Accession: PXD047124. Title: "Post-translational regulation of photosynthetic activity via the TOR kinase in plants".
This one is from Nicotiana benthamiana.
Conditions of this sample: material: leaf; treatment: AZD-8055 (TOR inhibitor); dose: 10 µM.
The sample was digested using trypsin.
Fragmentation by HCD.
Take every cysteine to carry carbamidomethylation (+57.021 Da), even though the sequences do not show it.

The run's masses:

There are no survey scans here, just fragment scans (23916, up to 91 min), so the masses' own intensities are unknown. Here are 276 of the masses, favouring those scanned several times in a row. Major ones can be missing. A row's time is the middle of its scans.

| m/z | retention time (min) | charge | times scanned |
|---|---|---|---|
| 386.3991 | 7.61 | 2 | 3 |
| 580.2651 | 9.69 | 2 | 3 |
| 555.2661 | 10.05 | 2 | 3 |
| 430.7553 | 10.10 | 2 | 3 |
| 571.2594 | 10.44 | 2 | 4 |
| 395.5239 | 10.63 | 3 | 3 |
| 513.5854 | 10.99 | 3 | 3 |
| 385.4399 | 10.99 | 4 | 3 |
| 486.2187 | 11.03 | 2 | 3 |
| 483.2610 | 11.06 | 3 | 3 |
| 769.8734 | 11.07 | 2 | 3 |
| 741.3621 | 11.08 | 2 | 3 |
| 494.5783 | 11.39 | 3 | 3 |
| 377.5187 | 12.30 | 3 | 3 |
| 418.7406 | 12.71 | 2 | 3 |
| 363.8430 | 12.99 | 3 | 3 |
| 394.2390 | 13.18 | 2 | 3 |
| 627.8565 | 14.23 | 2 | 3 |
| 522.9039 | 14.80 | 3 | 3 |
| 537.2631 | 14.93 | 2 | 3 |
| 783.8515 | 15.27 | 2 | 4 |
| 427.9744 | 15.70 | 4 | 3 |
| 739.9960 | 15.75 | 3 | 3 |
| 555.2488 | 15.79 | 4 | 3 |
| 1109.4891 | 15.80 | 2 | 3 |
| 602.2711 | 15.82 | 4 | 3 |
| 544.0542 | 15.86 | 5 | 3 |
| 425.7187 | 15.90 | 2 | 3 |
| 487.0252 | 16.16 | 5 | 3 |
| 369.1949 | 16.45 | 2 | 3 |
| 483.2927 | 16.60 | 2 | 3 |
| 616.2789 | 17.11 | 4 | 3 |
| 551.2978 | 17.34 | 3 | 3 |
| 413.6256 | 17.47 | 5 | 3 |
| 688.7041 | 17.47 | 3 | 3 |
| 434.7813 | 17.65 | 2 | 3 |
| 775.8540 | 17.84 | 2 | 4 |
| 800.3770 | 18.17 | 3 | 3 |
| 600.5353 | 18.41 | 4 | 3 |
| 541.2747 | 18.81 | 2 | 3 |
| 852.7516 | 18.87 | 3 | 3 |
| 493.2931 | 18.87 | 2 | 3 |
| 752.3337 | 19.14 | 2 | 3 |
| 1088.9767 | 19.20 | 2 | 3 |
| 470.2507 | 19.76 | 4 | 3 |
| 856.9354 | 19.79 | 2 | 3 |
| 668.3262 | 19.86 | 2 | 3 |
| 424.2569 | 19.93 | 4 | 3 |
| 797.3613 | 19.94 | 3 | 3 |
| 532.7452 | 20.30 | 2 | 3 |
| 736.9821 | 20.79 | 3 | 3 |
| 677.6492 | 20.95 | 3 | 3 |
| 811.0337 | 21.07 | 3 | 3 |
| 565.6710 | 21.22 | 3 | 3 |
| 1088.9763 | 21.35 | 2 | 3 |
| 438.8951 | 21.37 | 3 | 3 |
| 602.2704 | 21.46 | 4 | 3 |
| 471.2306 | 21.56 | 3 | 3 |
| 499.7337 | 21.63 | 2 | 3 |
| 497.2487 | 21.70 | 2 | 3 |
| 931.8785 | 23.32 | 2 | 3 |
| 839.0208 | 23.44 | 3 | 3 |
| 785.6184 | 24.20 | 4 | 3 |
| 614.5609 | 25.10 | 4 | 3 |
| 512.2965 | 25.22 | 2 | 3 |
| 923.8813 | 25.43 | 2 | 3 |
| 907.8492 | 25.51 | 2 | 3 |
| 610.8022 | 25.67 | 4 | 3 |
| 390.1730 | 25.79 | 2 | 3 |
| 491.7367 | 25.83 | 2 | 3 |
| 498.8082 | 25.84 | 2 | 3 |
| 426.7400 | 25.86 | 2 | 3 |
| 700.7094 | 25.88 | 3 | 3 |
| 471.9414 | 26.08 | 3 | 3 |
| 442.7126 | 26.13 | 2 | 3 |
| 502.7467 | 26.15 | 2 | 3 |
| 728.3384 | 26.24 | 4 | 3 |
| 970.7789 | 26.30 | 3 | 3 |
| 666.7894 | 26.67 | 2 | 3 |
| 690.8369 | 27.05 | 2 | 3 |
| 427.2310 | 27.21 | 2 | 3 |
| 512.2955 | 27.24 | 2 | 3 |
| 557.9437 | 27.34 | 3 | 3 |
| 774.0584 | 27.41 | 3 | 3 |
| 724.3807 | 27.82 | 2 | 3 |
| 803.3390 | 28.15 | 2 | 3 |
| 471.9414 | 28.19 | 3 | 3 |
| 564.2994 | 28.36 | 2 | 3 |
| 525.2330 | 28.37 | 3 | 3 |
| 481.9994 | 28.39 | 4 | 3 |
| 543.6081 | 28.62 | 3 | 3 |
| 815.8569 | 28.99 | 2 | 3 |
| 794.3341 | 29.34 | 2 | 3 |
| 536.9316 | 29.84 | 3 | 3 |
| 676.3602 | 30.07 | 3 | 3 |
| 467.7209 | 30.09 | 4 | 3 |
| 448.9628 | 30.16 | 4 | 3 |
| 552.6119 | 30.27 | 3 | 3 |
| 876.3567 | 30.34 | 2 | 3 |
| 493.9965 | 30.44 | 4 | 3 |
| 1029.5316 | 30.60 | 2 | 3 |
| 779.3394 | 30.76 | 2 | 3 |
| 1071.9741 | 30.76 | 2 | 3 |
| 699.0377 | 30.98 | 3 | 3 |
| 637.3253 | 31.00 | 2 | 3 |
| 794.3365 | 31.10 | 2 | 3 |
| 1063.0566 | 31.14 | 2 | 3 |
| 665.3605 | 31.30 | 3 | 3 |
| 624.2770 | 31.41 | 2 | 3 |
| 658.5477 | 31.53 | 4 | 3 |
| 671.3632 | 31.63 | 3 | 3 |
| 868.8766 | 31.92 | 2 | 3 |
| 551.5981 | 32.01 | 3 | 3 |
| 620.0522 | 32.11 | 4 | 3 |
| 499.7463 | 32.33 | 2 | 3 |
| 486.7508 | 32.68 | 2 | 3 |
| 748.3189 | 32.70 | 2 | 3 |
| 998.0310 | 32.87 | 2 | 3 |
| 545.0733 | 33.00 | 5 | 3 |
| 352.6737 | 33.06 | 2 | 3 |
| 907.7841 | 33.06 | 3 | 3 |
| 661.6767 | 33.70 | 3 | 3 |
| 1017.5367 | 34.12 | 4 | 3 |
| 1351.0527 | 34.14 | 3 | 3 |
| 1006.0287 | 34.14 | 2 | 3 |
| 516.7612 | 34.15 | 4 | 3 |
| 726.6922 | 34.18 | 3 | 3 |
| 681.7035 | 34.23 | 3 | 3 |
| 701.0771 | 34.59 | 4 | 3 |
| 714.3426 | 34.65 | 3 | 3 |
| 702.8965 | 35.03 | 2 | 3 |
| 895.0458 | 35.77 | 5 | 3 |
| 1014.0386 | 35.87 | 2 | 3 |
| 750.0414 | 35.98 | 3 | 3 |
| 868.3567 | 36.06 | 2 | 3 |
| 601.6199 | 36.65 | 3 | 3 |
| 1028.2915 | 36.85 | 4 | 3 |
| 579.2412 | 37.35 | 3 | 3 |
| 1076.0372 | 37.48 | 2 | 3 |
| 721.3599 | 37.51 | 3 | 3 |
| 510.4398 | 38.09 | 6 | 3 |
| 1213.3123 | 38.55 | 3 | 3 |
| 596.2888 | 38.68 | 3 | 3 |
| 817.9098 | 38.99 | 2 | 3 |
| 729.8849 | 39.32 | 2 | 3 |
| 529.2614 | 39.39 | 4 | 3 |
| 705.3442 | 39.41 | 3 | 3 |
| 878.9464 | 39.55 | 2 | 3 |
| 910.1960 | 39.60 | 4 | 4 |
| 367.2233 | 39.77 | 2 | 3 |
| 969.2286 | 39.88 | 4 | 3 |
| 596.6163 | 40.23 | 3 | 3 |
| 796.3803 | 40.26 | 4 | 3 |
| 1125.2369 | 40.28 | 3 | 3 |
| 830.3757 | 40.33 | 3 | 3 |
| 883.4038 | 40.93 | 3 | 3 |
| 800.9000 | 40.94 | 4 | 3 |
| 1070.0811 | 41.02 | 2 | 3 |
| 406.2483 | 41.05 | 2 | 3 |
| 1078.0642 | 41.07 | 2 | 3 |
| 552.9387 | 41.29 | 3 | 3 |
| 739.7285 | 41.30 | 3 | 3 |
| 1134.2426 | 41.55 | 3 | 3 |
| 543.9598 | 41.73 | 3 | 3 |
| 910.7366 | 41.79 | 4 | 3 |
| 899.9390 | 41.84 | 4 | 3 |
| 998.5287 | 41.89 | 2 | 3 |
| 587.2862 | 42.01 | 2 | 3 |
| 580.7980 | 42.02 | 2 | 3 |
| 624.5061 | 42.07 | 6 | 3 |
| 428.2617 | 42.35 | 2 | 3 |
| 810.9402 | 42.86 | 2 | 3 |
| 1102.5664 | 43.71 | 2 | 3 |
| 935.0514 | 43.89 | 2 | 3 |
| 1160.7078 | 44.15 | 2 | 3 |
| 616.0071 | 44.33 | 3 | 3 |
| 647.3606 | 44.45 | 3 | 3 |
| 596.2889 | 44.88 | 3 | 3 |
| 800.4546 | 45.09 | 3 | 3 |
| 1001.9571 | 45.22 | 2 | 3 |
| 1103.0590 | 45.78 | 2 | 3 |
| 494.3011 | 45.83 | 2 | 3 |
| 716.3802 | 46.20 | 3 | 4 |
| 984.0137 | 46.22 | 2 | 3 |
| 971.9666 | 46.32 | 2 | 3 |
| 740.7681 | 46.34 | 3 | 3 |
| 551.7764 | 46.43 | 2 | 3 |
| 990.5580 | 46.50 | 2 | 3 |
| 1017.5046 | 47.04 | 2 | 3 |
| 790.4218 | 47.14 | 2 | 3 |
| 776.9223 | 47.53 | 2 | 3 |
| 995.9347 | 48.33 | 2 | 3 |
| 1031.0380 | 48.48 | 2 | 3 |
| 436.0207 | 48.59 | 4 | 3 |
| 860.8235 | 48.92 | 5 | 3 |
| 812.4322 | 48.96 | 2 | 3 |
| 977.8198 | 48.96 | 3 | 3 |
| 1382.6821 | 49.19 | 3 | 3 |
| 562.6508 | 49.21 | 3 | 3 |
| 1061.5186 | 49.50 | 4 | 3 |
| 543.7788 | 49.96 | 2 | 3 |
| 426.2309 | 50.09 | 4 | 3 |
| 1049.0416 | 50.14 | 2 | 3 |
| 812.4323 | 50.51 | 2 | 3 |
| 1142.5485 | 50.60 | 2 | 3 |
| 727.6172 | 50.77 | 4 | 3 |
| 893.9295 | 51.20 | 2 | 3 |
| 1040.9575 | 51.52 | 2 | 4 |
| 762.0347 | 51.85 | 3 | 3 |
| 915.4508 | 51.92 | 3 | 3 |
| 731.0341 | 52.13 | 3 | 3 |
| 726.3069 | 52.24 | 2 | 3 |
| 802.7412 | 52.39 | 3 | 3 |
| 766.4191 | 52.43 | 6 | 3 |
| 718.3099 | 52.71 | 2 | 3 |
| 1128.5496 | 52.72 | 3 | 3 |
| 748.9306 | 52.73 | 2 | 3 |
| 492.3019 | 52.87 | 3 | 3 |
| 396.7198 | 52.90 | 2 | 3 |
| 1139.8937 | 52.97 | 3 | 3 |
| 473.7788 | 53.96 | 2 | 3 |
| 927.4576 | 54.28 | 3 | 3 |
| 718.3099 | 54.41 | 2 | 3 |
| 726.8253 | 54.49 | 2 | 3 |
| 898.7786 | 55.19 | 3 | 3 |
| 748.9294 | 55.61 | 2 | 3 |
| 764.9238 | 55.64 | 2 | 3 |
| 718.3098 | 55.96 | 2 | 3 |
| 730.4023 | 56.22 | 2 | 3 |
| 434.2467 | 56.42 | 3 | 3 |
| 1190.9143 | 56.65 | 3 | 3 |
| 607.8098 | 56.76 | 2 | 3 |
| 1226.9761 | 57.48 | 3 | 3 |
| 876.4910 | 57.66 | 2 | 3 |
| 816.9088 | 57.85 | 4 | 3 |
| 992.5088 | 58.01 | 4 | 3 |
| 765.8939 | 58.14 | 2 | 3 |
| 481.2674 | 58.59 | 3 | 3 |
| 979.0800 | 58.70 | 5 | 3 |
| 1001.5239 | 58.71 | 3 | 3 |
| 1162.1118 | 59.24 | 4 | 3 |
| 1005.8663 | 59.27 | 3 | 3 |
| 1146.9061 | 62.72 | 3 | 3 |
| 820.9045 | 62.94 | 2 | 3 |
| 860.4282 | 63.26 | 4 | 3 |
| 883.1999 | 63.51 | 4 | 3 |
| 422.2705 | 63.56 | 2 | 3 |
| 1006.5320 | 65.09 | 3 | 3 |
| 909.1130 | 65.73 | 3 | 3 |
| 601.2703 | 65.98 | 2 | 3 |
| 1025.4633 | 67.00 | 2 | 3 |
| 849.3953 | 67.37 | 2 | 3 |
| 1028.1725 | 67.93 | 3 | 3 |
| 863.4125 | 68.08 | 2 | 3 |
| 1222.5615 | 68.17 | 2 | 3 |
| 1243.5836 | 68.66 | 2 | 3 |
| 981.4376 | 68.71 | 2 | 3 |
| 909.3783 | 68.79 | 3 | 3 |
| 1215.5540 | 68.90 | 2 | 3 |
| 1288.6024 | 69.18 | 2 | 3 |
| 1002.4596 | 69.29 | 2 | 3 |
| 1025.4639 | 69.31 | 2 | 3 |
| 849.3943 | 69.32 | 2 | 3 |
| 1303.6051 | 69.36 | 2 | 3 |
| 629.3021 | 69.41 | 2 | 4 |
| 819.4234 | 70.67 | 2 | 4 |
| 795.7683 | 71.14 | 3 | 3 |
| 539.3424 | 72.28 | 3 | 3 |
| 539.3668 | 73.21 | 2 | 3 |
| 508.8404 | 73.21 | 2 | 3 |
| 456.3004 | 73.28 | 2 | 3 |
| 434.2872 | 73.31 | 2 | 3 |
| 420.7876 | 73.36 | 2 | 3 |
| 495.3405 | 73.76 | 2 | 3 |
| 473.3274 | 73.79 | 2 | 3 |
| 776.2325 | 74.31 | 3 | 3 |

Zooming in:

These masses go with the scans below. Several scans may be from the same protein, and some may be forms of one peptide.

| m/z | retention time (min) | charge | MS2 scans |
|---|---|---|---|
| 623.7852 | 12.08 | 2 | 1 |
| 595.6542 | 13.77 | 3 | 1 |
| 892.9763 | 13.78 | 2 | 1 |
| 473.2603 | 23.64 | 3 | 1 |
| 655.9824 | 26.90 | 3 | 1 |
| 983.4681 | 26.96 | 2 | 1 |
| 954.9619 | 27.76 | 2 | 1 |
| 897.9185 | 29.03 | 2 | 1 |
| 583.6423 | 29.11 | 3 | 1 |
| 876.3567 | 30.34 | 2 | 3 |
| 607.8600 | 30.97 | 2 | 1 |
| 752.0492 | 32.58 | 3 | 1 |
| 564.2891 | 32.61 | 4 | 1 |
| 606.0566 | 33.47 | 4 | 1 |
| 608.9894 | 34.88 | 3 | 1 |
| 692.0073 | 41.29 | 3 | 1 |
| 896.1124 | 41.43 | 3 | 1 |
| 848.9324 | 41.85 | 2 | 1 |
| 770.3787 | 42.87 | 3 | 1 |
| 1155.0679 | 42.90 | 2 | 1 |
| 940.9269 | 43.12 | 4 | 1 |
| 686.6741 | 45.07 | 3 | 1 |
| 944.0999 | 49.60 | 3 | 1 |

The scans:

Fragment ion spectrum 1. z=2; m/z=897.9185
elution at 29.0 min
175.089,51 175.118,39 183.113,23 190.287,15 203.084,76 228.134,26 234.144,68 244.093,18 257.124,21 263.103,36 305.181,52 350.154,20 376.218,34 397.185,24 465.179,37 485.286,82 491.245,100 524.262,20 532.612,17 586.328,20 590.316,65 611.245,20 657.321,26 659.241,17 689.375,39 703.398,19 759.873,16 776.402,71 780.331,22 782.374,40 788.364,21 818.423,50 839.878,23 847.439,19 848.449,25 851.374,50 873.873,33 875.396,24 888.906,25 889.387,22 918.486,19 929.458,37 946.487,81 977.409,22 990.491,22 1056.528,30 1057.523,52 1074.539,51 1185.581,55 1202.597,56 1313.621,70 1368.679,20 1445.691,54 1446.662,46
Labelled peaks: y2 = 234.144 | y3 = 305.181 | y4 = 376.218 | y5 = 491.245 | y6 = 590.316 | y7 = 703.398 | y8 = 818.423 | y9 = 946.487 | y10 = 1074.539 | y11 = 1202.597 | y13 = 1445.691 | b2 = 203.084 | b3 = 350.154 | b4 = 465.179 | b8 = 977.409 | y9-NH3 = 929.458 | y10-H2O = 1056.528 | y10-NH3 = 1057.523 | y11-NH3 = 1185.581 | y12-NH3 = 1313.621 | y12-NH3²⁺ = 657.321 | y14-NH3²⁺ = 788.364 | a2 = 175.089 | precursor-H2O²⁺ = 888.906 | int(DQ) = 244.093 | int(QQ) = 257.124 | int(FD) = 263.103
Best candidate: MAFDQQQQDLVDAASK
Match probability: 99%

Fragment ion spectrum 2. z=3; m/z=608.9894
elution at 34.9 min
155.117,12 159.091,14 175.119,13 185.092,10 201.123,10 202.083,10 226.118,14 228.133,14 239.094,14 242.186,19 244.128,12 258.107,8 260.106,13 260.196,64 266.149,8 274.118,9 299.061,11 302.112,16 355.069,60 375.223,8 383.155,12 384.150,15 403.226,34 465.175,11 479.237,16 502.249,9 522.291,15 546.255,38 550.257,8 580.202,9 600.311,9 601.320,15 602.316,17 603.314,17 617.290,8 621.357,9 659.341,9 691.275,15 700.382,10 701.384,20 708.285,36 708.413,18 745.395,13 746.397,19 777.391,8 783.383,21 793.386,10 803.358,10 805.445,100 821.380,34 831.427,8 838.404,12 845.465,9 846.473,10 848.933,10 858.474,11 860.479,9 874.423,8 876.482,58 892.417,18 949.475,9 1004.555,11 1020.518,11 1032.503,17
Labelled peaks: y2 = 260.196 | y3 = 375.223 | y4 = 522.291 | y5 = 621.357 | y7 = 805.445 | y7²⁺ = 403.226 | y8 = 876.482 | y14²⁺ = 848.933 | b2 = 244.128 | b6 = 821.380 | b7 = 949.475 | b8 = 1020.518 | b13²⁺ = 783.383 | y2-H2O = 242.186 | y8-H2O = 858.474 | b2-H2O = 226.118 | b5-NH3 = 691.275 | b8-NH3²⁺ = 502.249 | a6 = 793.386 | precursor-NH3³⁺ = 603.314 | int(PS) = 185.092 | int(DW-CO) = 274.118 | int(DW) = 302.112 | int(DWY) = 465.175 | int(PSVFD) = 546.255 | int(DWYD) = 580.202 | int(PSVFDI) = 659.341 | Imm-W = 159.091
Best candidate: KDWYDIKAPSVFDIK
Match probability: 99%

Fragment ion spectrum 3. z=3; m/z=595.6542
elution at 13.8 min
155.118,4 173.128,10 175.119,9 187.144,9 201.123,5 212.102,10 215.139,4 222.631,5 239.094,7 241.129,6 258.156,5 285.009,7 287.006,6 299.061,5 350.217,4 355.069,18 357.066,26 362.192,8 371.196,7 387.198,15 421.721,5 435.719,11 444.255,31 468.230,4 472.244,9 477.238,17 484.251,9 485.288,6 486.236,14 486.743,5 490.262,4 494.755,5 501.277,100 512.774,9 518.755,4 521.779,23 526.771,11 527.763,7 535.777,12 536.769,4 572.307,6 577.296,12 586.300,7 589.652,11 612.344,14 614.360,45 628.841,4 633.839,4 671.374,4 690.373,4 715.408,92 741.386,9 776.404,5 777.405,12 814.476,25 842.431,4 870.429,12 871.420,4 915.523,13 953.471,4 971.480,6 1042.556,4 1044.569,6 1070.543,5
Labelled peaks: y1 = 175.119 | y4 = 444.255 | y4²⁺ = 222.631 | y5 = 501.277 | y6 = 614.360 | y7 = 715.408 | y8 = 814.476 | y9 = 915.523 | y10 = 1044.569 | b2 = 258.156 | b3 = 387.198 | b4 = 484.251 | b5 = 612.344 | b6 = 741.386 | b6²⁺ = 371.196 | b7 = 870.429 | b7²⁺ = 435.719 | b8 = 971.480 | b9 = 1070.543 | b9²⁺ = 535.777 | b10²⁺ = 586.300 | b2-NH3 = 241.129 | b6-H2O²⁺ = 362.192 | b8-H2O = 953.471 | b8-H2O²⁺ = 477.238 | b9-H2O²⁺ = 526.771 | b10-H2O²⁺ = 577.296 | b11-H2O²⁺ = 633.839 | a7 = 842.431 | a9 = 1042.556 | precursor-H2O³⁺ = 589.652 | int(TV-CO) = 173.128 | int(TL-CO) = 187.144 | int(TV) = 201.123 | int(TL) = 215.139
Best candidate: TREPKEETVTLGPATR
Match probability: 99%

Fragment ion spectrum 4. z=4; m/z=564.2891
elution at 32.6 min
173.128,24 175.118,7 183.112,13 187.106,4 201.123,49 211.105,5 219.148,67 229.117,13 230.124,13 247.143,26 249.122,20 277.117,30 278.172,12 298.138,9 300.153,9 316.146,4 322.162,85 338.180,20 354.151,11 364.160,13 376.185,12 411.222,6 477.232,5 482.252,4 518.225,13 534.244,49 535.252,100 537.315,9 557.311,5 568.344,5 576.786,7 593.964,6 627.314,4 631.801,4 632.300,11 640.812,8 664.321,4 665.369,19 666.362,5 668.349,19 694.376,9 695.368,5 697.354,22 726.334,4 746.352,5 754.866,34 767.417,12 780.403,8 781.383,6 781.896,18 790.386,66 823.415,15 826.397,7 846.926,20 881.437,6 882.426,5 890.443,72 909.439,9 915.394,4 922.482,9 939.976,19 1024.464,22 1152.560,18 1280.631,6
Labelled peaks: y4 = 537.315 | y5 = 665.369 | y6 = 780.403 | y7 = 909.439 | y8 = 1024.464 | y9 = 1152.560 | y9²⁺ = 576.786 | y10²⁺ = 640.812 | y11²⁺ = 697.354 | y12²⁺ = 754.866 | y13²⁺ = 790.386 | y14²⁺ = 846.926 | y15²⁺ = 890.443 | y15³⁺ = 593.964 | y16²⁺ = 939.976 | b2 = 247.143 | b3 = 376.185 | y10-H2O²⁺ = 631.801 | y10-NH3²⁺ = 632.300 | y12-NH3²⁺ = 746.352 | y13-H2O²⁺ = 781.383 | y15-H2O²⁺ = 881.437 | a2 = 219.148 | int(SL-CO) = 173.128 | int(SL-H2O) = 183.112 | int(VS) = 187.106 | int(SL) = 201.123 | int(EV-H2O) = 211.105 | int(EV) = 229.117 | int(FE-CO) = 249.122 | int(FE) = 277.117 | int(EVS-H2O) = 298.138 | int(LAD) = 300.153 | int(EVS) = 316.146
Best candidate: VFEVSLADLQKDEDQSFRK
Match probability: 99%
Likely interfering peptide: HVVFGQVVEGYDVIK, 3+, precursor 563.64. Ions: b6 = 668.349 | y6 = 694.376 | b7 = 767.417 | y7 = 823.415 | y8 = 922.482

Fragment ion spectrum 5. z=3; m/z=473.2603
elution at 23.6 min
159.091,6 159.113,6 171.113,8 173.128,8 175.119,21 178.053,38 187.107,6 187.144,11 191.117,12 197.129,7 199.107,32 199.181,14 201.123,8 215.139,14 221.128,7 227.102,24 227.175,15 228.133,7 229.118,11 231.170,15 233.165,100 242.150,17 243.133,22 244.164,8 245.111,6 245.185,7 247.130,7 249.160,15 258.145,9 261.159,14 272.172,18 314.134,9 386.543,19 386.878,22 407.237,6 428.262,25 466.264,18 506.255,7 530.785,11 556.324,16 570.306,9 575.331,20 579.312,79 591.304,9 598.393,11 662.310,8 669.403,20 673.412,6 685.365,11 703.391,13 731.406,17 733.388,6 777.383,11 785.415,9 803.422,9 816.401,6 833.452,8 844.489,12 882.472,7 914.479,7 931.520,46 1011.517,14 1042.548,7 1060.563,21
Labelled peaks: y6 = 731.406 | y7 = 844.489 | y8 = 931.520 | y8²⁺ = 466.264 | y9 = 1060.563 | y9²⁺ = 530.785 | y10²⁺ = 579.312 | y10³⁺ = 386.543 | b2 = 261.159 | y2-H2O = 258.145 | y9-H2O = 1042.548 | y10-H2O²⁺ = 570.306 | b9-H2O = 1011.517 | a2 = 233.165 | int(PES) = 314.134 | y10³⁺ 13C = 386.878
Best candidate: FIPESIGREIEK
Match probability: 90%

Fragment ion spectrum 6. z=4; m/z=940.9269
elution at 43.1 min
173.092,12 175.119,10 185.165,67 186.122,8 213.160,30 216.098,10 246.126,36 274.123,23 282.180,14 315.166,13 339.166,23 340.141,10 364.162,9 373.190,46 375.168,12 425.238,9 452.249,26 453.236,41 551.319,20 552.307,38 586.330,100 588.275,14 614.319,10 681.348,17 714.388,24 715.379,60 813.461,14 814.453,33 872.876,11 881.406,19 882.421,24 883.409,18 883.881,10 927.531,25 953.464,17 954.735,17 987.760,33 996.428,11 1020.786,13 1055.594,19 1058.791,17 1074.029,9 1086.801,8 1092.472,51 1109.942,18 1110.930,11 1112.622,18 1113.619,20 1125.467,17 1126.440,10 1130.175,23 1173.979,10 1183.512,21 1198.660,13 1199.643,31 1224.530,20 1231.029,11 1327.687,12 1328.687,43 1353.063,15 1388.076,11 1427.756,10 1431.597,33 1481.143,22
Labelled peaks: y3 = 364.162 | y7 = 881.406 | y8 = 996.428 | y9 = 1125.467 | y10 = 1224.530 | y14²⁺ = 872.876 | y18²⁺ = 1109.942 | y19²⁺ = 1173.979 | y23²⁺ = 1388.076 | y24²⁺ = 1431.597 | y24³⁺ = 954.735 | y25²⁺ = 1481.143 | y25³⁺ = 987.760 | y26³⁺ = 1020.786 | y27³⁺ = 1058.791 | y28³⁺ = 1092.472 | y29³⁺ = 1130.175 | y30³⁺ = 1183.512 | b2 = 213.160 | b3 = 373.190 | y2-H2O = 186.122 | a2 = 185.165 | int(TNV) = 315.166 | int(CLT) = 375.168
Best candidate: VLCLTNVVSADELKDDEDYEDIVEDMRTECGK
Match probability: 99%

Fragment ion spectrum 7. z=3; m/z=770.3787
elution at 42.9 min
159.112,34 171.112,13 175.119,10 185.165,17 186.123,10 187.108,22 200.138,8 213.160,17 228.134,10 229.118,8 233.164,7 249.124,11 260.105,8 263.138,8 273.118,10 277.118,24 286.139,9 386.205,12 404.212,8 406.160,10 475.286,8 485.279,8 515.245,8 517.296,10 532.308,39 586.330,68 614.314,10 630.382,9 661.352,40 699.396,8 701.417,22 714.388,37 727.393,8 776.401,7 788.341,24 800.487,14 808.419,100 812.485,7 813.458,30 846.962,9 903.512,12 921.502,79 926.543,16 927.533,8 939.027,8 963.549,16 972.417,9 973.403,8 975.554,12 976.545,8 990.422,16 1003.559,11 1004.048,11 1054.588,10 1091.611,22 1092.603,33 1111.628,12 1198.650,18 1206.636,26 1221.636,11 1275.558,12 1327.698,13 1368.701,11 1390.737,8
Labelled peaks: y4 = 475.286 | y5 = 532.308 | y6 = 661.352 | y7 = 808.419 | y8 = 921.502 | y10 = 1091.611 | y11 = 1206.636 | b2 = 187.108 | b8 = 788.341 | b10 = 990.422 | b13 = 1275.558 | b10-H2O = 972.417 | a2 = 159.112 | int(GI) = 171.112 | int(QV-CO) = 200.138 | int(QV) = 228.134 | int(VE) = 229.118 | int(FE-CO) = 249.124 | int(ASN) = 273.118 | int(FE) = 277.118 | int(LDG) = 286.139 | int(GTQV) = 386.205
Best candidate: SVEEASNAMALDGIIFEGTQVK
Match probability: 90%

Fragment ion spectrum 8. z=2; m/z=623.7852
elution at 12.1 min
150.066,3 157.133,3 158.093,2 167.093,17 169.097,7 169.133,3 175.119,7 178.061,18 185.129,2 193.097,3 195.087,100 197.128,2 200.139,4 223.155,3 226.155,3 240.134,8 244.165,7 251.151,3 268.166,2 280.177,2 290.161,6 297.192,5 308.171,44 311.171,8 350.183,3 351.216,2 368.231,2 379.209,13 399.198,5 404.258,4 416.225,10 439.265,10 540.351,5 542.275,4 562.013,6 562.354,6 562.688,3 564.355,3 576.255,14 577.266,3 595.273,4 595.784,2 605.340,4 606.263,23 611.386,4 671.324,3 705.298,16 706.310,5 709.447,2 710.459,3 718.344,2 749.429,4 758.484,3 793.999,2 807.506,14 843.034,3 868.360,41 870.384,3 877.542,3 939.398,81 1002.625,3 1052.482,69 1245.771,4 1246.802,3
Labelled peaks: y1 = 175.119 | y4 = 416.225 | y5 = 576.255 | y6 = 705.298 | y7 = 868.360 | y8 = 939.398 | y9 = 1052.482 | y10²⁺ = 595.273 | b2 = 195.087 | b3 = 308.171 | b4 = 379.209 | b5 = 542.275 | y1-NH3 = 158.093 | y4-NH3 = 399.198 | b3-H2O = 290.161 | a2 = 167.093 | a3 = 280.177 | a4 = 351.216 | int(LA-CO) = 157.133 | int(LA) = 185.129 | int(HL-CO) = 223.155 | int(HL) = 251.151
Best candidate: GHLAYECPSGR
Match probability: 99%

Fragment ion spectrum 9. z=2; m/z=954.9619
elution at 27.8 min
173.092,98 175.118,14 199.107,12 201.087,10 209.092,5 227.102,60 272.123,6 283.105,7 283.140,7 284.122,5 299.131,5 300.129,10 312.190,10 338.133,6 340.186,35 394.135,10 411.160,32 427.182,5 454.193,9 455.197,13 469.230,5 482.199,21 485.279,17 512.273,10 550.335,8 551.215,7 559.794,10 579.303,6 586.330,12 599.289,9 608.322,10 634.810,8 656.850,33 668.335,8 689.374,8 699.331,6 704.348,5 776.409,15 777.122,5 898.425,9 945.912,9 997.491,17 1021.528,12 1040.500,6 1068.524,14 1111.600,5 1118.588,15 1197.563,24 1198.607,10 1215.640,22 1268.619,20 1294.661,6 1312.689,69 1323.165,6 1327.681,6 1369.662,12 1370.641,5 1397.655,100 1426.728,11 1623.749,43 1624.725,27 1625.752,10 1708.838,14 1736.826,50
Labelled peaks: y2 = 173.092 | y5 = 512.273 | b6 = 668.335 | b8 = 898.425 | b9 = 997.491 | b10 = 1068.524 | b11 = 1197.563 | b11²⁺ = 599.289 | b12 = 1268.619 | b12²⁺ = 634.810 | b13 = 1397.655 | b13²⁺ = 699.331 | b15 = 1623.749 | b16 = 1736.826 | a13 = 1369.662 | a16 = 1708.838 | int(AEA) = 272.123 | int(PAD) = 284.122 | int(PEI) = 340.186 | int(EAEP) = 427.182 | int(EPEI) = 469.230
Best candidate: LDRPADETVAEAEPEIPG
Match probability: 99%

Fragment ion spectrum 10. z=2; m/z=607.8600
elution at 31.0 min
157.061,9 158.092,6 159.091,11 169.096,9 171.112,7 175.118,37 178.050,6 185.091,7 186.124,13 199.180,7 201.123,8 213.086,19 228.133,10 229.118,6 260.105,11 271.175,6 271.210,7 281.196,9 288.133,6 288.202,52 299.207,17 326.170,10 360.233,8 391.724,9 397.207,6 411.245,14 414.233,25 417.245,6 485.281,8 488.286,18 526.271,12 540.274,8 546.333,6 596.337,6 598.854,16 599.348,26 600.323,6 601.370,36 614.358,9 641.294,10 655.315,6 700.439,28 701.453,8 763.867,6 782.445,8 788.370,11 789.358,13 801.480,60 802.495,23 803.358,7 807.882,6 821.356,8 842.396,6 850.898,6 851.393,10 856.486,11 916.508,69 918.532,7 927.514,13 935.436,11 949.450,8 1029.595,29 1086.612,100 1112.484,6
Labelled peaks: y1 = 175.118 | y2 = 288.202 | y4 = 488.286 | y5 = 601.370 | y6 = 700.439 | y10 = 1086.612 | b6 = 614.358 | b8 = 856.486 | b9 = 927.514 | y1-NH3 = 158.092 | y2-NH3 = 271.175 | b6-H2O = 596.337 | precursor-H2O²⁺ = 598.854 | precursor-NH3²⁺ = 599.348
Best candidate: KEVSAVLEAIR
Match probability: 99%

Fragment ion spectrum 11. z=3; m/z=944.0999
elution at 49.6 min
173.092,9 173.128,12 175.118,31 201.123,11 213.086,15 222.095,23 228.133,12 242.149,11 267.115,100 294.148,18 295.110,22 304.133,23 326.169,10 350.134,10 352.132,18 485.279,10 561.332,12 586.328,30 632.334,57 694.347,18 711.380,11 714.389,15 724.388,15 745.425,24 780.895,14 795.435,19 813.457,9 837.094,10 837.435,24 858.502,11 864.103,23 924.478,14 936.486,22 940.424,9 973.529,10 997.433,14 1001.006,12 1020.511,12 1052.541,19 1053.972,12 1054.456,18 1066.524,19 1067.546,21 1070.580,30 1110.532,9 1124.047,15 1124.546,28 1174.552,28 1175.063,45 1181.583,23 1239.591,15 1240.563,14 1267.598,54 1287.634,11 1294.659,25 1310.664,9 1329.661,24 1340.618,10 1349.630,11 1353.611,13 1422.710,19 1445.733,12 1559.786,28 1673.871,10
Labelled peaks: y1 = 175.118 | y5 = 561.332 | y6 = 724.388 | y7 = 795.435 | y8 = 924.478 | y9 = 1052.541 | y10 = 1181.583 | y11 = 1294.659 | y12 = 1422.710 | y13 = 1559.786 | y16²⁺ = 936.486 | y17²⁺ = 1001.006 | y18²⁺ = 1066.524 | y19²⁺ = 1124.047 | y20²⁺ = 1174.552 | y22²⁺ = 1267.598 | b2 = 295.110 | b3 = 352.132 | y23-NH3²⁺ = 1340.618 | a2 = 267.115 | int(QI) = 242.149 | int(YGE) = 350.134 | y19²⁺ 13C = 1124.546 | y20²⁺ 13C = 1175.063
Best candidate: MYGETDMEAQIHQLEQEAYSSVLR selected as M+2
Match probability: 99%

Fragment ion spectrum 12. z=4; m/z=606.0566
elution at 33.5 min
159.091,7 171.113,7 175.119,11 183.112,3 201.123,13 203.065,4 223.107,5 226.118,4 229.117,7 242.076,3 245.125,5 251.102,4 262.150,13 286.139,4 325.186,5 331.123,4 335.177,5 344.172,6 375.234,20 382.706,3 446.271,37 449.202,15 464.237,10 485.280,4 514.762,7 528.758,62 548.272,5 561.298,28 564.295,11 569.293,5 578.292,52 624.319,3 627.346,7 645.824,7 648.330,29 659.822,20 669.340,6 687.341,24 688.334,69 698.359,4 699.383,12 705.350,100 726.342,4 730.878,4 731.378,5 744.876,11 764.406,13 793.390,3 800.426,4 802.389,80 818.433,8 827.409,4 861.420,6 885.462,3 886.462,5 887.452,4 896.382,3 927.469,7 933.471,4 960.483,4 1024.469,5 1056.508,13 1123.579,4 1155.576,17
Labelled peaks: no assignments
Best candidate: unidentified

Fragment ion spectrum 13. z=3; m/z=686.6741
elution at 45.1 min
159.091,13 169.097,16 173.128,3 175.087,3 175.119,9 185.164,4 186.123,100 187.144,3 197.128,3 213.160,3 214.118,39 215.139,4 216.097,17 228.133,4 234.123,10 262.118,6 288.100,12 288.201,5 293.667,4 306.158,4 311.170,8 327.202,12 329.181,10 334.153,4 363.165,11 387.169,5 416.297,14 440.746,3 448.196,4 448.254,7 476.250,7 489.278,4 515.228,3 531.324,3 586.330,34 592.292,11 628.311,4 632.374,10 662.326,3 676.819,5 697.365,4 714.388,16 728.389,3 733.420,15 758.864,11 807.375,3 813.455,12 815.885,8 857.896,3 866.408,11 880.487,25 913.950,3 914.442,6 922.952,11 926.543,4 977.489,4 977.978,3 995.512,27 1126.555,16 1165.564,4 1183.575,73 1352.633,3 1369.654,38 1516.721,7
Labelled peaks: y1 = 175.119 | y2 = 288.201 | y3 = 416.297 | y4 = 531.324 | y5 = 632.374 | y6 = 733.420 | y7 = 880.487 | y7²⁺ = 440.746 | y8 = 995.512 | y9 = 1126.555 | y10 = 1183.575 | y10²⁺ = 592.292 | y11 = 1369.654 | y12 = 1516.721 | y12²⁺ = 758.864 | y13²⁺ = 815.885 | y14²⁺ = 866.408 | y15²⁺ = 922.952 | b2 = 214.118 | b3 = 327.202 | y10-H2O = 1165.564 | y11-NH3 = 1352.633 | y11-NH3²⁺ = 676.819 | y13-NH3²⁺ = 807.375 | y14-NH3²⁺ = 857.896 | y15-H2O²⁺ = 913.950 | b8-H2O = 914.442 | a2 = 186.123 | int(VL-CO) = 185.164 | int(LT-CO) = 187.144 | int(LT-H2O) = 197.128 | int(VL) = 213.160 | int(LT) = 215.139 | int(TN) = 216.097 | int(NF-CO) = 234.123 | int(NF) = 262.118 | int(FW-CO) = 306.158 | int(LTN-H2O) = 311.170 | int(LTN) = 329.181 | int(FW) = 334.153 | int(TNF) = 363.165 | int(NFW) = 448.196 | int(LTNF) = 476.250 | Imm-W = 159.091
Best candidate: NVLTNFWGMDFTTDKLR
Match probability: 99%

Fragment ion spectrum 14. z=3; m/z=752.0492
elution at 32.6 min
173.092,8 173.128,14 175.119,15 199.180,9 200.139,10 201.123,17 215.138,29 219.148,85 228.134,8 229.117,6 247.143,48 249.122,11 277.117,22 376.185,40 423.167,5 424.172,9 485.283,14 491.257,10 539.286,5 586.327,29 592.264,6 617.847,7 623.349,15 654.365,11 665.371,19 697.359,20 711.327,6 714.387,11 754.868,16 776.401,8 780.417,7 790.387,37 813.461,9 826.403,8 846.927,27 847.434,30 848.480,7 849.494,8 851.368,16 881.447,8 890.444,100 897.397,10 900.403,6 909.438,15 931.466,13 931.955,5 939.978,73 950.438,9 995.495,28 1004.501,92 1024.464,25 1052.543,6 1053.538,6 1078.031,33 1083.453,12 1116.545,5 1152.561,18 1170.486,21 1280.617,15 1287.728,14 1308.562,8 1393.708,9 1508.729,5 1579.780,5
Same neutral mass as scan 4, at another charge and at about the same time. The peaks in common include that scan's y8, y9, y11²⁺, y12²⁺, y13²⁺, y14²⁺, y15²⁺ and y16²⁺.
Labelled peaks: y5 = 665.371 | y7 = 909.438 | y8 = 1024.464 | y9 = 1152.561 | y10 = 1280.617 | y11 = 1393.708 | y11²⁺ = 697.359 | y12 = 1508.729 | y12²⁺ = 754.868 | y13²⁺ = 790.387 | y14²⁺ = 846.927 | y15²⁺ = 890.444 | y16²⁺ = 939.978 | y17²⁺ = 1004.501 | y18²⁺ = 1078.031 | b2 = 247.143 | b3 = 376.185 | y15-H2O²⁺ = 881.447 | y16-NH3²⁺ = 931.466 | y17-H2O²⁺ = 995.495 | a2 = 219.148 | int(SL-CO) = 173.128 | int(SL) = 201.123 | int(EV) = 229.117 | int(FE-CO) = 249.122 | int(FE) = 277.117 | y14²⁺ 13C = 847.434
Best candidate: VFEVSLADLQKDEDQSFRK
Match probability: 99%

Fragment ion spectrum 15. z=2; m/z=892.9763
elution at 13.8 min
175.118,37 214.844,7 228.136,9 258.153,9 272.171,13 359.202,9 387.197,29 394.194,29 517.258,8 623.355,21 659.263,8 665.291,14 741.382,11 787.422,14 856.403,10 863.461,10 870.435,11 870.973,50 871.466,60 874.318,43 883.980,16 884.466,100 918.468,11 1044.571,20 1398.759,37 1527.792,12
The same neutral mass as scan 3, in a different charge state and at about the same time. Recurring here: that scan's b2, b3, b6, b7, y1 and y10.
Labelled peaks: y1 = 175.118 | y10 = 1044.571 | y13 = 1398.759 | y14 = 1527.792 | b2 = 258.153 | b3 = 387.197 | b6 = 741.382 | b7 = 870.435 | a3 = 359.202 | precursor-H2O²⁺ = 883.980 | precursor-NH3²⁺ = 884.466
Best candidate: TREPKEETVTLGPATR
Match probability: 90%

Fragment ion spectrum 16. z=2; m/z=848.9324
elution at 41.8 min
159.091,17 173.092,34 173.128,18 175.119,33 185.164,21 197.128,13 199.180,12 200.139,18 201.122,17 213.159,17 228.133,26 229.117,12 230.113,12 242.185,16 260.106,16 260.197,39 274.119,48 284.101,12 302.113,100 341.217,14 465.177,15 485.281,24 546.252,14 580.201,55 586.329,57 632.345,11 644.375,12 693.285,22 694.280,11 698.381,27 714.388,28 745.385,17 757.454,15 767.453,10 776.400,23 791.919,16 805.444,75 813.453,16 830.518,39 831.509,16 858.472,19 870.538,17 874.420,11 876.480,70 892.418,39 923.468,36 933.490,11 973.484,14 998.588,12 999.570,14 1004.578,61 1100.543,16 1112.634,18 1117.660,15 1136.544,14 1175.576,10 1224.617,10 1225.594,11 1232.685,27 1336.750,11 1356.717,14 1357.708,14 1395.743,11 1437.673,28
Against scan 2, the neutral mass is about 128.10 Da lighter. Recurring here: scan 2's y2, y7 and y8. Shifted by that mass: scan 2's b6 to 693.285 (b5 here), b8 to 892.418 (b7 here).
Labelled peaks: y2 = 260.197 | y7 = 805.444 | y8 = 876.480 | y9 = 1004.578 | y10 = 1117.660 | y11 = 1232.685 | y12 = 1395.743 | y12²⁺ = 698.381 | b2 = 302.113 | b3 = 465.177 | b4 = 580.201 | b5 = 693.285 | b7 = 892.418 | b10 = 1175.576 | b12 = 1437.673 | y2-H2O = 242.185 | y8-H2O = 858.472 | b2-H2O = 284.101 | a2 = 274.119 | int(KA) = 200.139 | int(DI-CO) = 201.122 | int(DI) = 229.117 | int(PSVFD) = 546.252 | Imm-W = 159.091
Best candidate: DWYDIKAPSVFDIK
Match probability: 99%

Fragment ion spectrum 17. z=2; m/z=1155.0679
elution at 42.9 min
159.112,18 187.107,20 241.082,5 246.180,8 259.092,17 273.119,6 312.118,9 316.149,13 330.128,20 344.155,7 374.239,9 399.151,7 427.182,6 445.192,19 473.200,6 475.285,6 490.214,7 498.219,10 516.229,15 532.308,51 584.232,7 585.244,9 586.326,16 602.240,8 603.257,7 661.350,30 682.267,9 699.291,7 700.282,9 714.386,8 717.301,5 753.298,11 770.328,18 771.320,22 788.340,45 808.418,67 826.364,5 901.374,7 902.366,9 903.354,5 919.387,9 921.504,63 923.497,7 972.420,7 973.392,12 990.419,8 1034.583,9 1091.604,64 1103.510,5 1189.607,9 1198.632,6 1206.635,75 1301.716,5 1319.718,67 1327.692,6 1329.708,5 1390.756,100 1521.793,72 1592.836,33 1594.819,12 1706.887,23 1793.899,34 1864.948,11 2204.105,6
Same neutral mass as scan 7, at another charge and at about the same time. The peaks in common include scan 7's b10, y4, y5, y6, y7, y8, y10 and y11.
Labelled peaks: y2 = 246.180 | y3 = 374.239 | y4 = 475.285 | y5 = 532.308 | y6 = 661.350 | y7 = 808.418 | y8 = 921.504 | y9 = 1034.583 | y10 = 1091.604 | y11 = 1206.635 | y12 = 1319.718 | y13 = 1390.756 | y14 = 1521.793 | y15 = 1592.836 | y16 = 1706.887 | y17 = 1793.899 | y18 = 1864.948 | b2 = 187.107 | b3 = 316.149 | b4 = 445.192 | b5 = 516.229 | b6 = 603.257 | b7 = 717.301 | b8 = 788.340 | b9 = 919.387 | b10 = 990.419 | b11 = 1103.510 | y11-NH3 = 1189.607 | y12-H2O = 1301.716 | y21-H2O = 2204.105 | b4-H2O = 427.182 | b5-H2O = 498.219 | b6-H2O = 585.244 | b7-H2O = 699.291 | b7-NH3 = 700.282 | b8-H2O = 770.328 | b8-NH3 = 771.320 | b9-H2O = 901.374 | b10-NH3 = 973.392 | a2 = 159.112 | int(EE-H2O) = 241.082 | int(EE) = 259.092 | int(ASN) = 273.119 | int(EEA-H2O) = 312.118 | int(EEA) = 330.128 | int(ASNA) = 344.155
Best candidate: SVEEASNAMALDGIIFEGTQVK
Match probability: 99%

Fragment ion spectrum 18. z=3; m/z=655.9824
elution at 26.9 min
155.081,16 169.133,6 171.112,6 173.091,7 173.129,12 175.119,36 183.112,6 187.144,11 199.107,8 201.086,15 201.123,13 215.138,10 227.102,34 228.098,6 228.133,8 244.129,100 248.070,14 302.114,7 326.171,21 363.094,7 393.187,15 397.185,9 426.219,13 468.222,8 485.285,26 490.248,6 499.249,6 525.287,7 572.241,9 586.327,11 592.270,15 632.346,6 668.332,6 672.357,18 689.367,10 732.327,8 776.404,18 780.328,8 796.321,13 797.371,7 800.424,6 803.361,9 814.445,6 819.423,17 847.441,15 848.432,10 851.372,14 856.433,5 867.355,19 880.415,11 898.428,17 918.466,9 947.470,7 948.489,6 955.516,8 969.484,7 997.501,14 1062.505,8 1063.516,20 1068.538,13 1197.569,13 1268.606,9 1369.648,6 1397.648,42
Labelled peaks: y3 = 244.129 | b6 = 668.332 | b7 = 797.371 | b8 = 898.428 | b9 = 997.501 | b9²⁺ = 499.249 | b10 = 1068.538 | b11 = 1197.569 | b12 = 1268.606 | b13 = 1397.648 | b8-H2O = 880.415 | b9-H2O²⁺ = 490.248 | b15-H2O²⁺ = 803.361 | a2 = 201.123 | a13 = 1369.648 | int(PEV) = 326.171
Best candidate: LDRPADETVAEAEPEVPGA
Match probability: 99%

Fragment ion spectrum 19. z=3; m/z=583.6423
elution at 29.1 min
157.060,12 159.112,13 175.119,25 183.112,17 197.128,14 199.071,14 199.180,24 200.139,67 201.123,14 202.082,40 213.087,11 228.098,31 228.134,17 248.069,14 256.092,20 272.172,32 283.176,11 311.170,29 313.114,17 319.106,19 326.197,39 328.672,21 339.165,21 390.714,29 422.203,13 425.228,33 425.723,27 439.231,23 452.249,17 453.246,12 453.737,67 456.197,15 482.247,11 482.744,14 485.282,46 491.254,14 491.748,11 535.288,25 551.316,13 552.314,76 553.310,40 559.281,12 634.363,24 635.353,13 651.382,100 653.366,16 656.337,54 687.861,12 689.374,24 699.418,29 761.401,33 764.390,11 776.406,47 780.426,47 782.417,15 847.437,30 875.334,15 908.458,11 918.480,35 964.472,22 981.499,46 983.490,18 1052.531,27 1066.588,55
Labelled peaks: y1 = 175.119 | y2 = 272.172 | y5 = 559.281 | y6 = 656.337 | y6²⁺ = 328.672 | y10 = 1066.588 | y13²⁺ = 687.861 | y14²⁺ = 761.401 | b2 = 228.134 | a2 = 200.139
Best candidate: NLFGNHPVTLPGTEPR
Match probability: 85%

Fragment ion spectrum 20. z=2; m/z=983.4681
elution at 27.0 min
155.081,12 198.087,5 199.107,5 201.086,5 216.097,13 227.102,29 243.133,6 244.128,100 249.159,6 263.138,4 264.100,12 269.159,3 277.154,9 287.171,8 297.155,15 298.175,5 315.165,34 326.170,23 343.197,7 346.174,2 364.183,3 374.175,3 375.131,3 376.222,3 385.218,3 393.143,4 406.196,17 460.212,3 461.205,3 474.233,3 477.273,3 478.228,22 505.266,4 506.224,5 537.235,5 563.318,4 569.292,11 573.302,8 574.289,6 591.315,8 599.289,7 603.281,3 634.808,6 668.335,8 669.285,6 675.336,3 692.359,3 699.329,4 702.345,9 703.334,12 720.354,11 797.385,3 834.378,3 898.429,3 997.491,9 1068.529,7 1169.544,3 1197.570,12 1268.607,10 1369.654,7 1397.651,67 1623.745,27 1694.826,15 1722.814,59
Same neutral mass as scan 18, in a different charge state and at about the same time. Shared peaks include scan 18's b6, b8, b9, b10, b11, b12, b13 and y3.
Labelled peaks: y3 = 244.128 | y4 = 343.197 | y6 = 569.292 | b3 = 385.218 | b6 = 668.335 | b8 = 898.429 | b9 = 997.491 | b10 = 1068.529 | b11 = 1197.570 | b11²⁺ = 599.289 | b12 = 1268.607 | b12²⁺ = 634.808 | b13 = 1397.651 | b13²⁺ = 699.329 | b15 = 1623.745 | b16 = 1722.814 | a13 = 1369.654 | a16 = 1694.826 | int(PG) = 155.081 | int(EP-CO) = 199.107 | int(AE) = 201.086 | int(EP) = 227.102 | int(PEV) = 326.170
Best candidate: LDRPADETVAEAEPEVPGA
Match probability: 90%

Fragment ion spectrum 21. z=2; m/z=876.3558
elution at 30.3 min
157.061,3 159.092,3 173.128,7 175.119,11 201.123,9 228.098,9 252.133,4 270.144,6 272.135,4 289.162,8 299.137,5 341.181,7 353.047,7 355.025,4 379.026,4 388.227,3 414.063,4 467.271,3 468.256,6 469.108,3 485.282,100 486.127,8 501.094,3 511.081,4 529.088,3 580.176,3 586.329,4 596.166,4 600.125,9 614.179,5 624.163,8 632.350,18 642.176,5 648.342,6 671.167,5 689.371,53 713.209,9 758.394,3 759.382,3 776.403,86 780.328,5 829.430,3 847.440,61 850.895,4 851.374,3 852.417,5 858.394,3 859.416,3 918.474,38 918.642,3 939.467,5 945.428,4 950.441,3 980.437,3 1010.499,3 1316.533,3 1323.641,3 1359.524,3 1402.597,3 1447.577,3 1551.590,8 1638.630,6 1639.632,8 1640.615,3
Labelled peaks: no assignments
Best candidate: unassigned

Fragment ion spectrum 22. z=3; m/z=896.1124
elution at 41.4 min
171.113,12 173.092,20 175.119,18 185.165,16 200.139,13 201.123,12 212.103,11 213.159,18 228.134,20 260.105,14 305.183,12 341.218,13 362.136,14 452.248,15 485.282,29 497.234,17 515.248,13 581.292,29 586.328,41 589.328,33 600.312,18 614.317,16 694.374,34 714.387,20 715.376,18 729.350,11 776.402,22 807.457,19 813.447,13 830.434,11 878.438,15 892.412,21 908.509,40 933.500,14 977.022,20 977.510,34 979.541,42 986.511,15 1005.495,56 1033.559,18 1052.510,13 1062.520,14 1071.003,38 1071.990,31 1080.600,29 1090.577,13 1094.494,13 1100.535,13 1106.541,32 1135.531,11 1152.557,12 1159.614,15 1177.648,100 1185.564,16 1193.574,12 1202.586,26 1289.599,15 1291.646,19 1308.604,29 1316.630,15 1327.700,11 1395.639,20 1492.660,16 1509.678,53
Labelled peaks: y3 = 305.183 | y5 = 581.292 | y6 = 694.374 | y7 = 807.457 | y8 = 908.509 | y9 = 979.541 | y10 = 1080.600 | y11 = 1177.648 | y11²⁺ = 589.328 | b6 = 614.317 | b7 = 729.350 | b8 = 892.412 | b9 = 1005.495 | b10 = 1106.541 | b11 = 1193.574 | b12 = 1308.604 | b13 = 1395.639 | b14 = 1509.678 | b14-NH3 = 1492.660 | a6 = 586.328 | int(TA) = 173.092 | int(NP) = 212.103
Best candidate: TGDAIRDYLTSDSNPTATILFEGTK
Match probability: 98%

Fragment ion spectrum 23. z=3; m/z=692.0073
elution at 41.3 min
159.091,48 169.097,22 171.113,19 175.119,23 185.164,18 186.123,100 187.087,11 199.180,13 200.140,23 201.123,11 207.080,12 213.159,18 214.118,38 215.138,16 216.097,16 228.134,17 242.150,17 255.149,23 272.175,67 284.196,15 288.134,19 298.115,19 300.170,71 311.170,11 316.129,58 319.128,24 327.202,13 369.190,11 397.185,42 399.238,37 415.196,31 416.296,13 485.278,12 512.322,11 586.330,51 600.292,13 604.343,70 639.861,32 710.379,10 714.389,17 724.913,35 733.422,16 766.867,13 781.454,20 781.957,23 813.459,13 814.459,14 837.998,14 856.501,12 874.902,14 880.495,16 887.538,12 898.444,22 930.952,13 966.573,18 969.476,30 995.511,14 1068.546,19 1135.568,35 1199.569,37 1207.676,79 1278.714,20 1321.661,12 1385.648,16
Against scan 13, the neutral mass is about 16.00 Da heavier. Recurring here: scan 13's b2, b3, y1, y3, y6, y7 and y8. Moved by the same mass, divided by the ion's charge: that scan's y10 to 1199.569, y10²⁺ to 600.292, y11 to 1385.648, y12²⁺ to 766.867, y15²⁺ to 930.952.
Labelled peaks: y1 = 175.119 | y3 = 416.296 | y6 = 733.422 | y7 = 880.495 | y8 = 995.511 | y10 = 1199.569 | y10²⁺ = 600.292 | y11 = 1385.648 | y12²⁺ = 766.867 | y15²⁺ = 930.952 | b2 = 214.118 | b3 = 327.202 | y3-NH3²⁺ = 200.140 | y10-CH4SO = 1135.568 | a2 = 186.123 | Imm-W = 159.091
Best candidate: NVLTNFWGM(ox)DFTTDKLR
Match probability: 99%

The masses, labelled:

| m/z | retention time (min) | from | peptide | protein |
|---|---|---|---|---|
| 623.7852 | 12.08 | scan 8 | GHLAYECPSGR | Zinc finger protein GIS2-like isoform X1 (A0A1U7WY08) |
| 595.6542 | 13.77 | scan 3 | TREPKEETVTLGPATR | 40S ribosomal protein S14-2 (A0A1U7X6S8) |
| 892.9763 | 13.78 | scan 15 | TREPKEETVTLGPATR | 40S ribosomal protein S14-2 (A0A1U7X6S8) |
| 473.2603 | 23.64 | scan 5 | FIPESIGREIEK | cyc07 |
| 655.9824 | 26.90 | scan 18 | LDRPADETVAEAEPEVPGA | a variant or close relative of cyc07 |
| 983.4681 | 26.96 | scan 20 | LDRPADETVAEAEPEVPGA | a variant or close relative of cyc07 |
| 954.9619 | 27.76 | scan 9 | LDRPADETVAEAEPEIPG | cyc07 |
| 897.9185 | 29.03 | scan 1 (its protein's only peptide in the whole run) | MAFDQQQQDLVDAASK | Uncharacterized protein LOC104232558 isoform X1 (A0A1U7X336) (rests on one peptide) |
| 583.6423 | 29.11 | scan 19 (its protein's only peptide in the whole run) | NLFGNHPVTLPGTEPR | Zinc finger protein-like 1 homolog (A0A1U7WTA6) (rests on one peptide) |
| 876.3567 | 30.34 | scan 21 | unknown | - |
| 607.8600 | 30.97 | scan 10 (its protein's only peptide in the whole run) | KEVSAVLEAIR | Uncharacterized protein LOC104239475 (A0A1U7XND2) (rests on one peptide) |
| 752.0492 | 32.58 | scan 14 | VFEVSLADLQKDEDQSFRK | cyc07 |
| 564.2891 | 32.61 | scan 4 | VFEVSLADLQKDEDQSFRK | cyc07 |
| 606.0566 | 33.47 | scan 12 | unknown | - |
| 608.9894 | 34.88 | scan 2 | KDWYDIKAPSVFDIK | cyc07 |
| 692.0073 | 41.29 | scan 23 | NVLTNFWGM(ox)DFTTDKLR | cyc07 |
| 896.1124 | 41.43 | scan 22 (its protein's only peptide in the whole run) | TGDAIRDYLTSDSNPTATILFEGTK | Subtilisin-like protease (A0A1U7V889) (rests on one peptide) |
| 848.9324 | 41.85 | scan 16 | DWYDIKAPSVFDIK | cyc07 |
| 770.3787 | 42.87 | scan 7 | SVEEASNAMALDGIIFEGTQVK | Splicing factor U2af large subunit A-like isoform X4 (A0A1U7YLU1) |
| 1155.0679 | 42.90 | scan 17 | SVEEASNAMALDGIIFEGTQVK | Splicing factor U2af large subunit A-like isoform X4 (A0A1U7YLU1) |
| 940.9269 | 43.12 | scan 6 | VLCLTNVVSADELKDDEDYEDIVEDMRTECGK | Splicing factor U2af large subunit A-like isoform X4 (A0A1U7YLU1) |
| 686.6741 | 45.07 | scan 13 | NVLTNFWGMDFTTDKLR | cyc07 |
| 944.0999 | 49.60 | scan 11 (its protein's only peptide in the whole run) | MYGETDMEAQIHQLEQEAYSSVLR selected as M+2 | Uncharacterized protein LOC104242570 isoform X1 (A0A1U7XYF4) (rests on one peptide) |

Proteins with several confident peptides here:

- Scans 2, 4, 5, 9, 13, 14, 16, 18, 20 and 23: 7 peptides of Small ribosomal subunit protein eS1 (cyc07, Q285L8, Nicotiana tabacum) or of its close relatives.
- Scans 6, 7 and 17: 2 peptides of Splicing factor U2af large subunit A-like isoform X4 (LOC104249367, A0A1U7YLU1, Nicotiana sylvestris). These scans cover residues 353-374 and 531-562 of its 631 residues.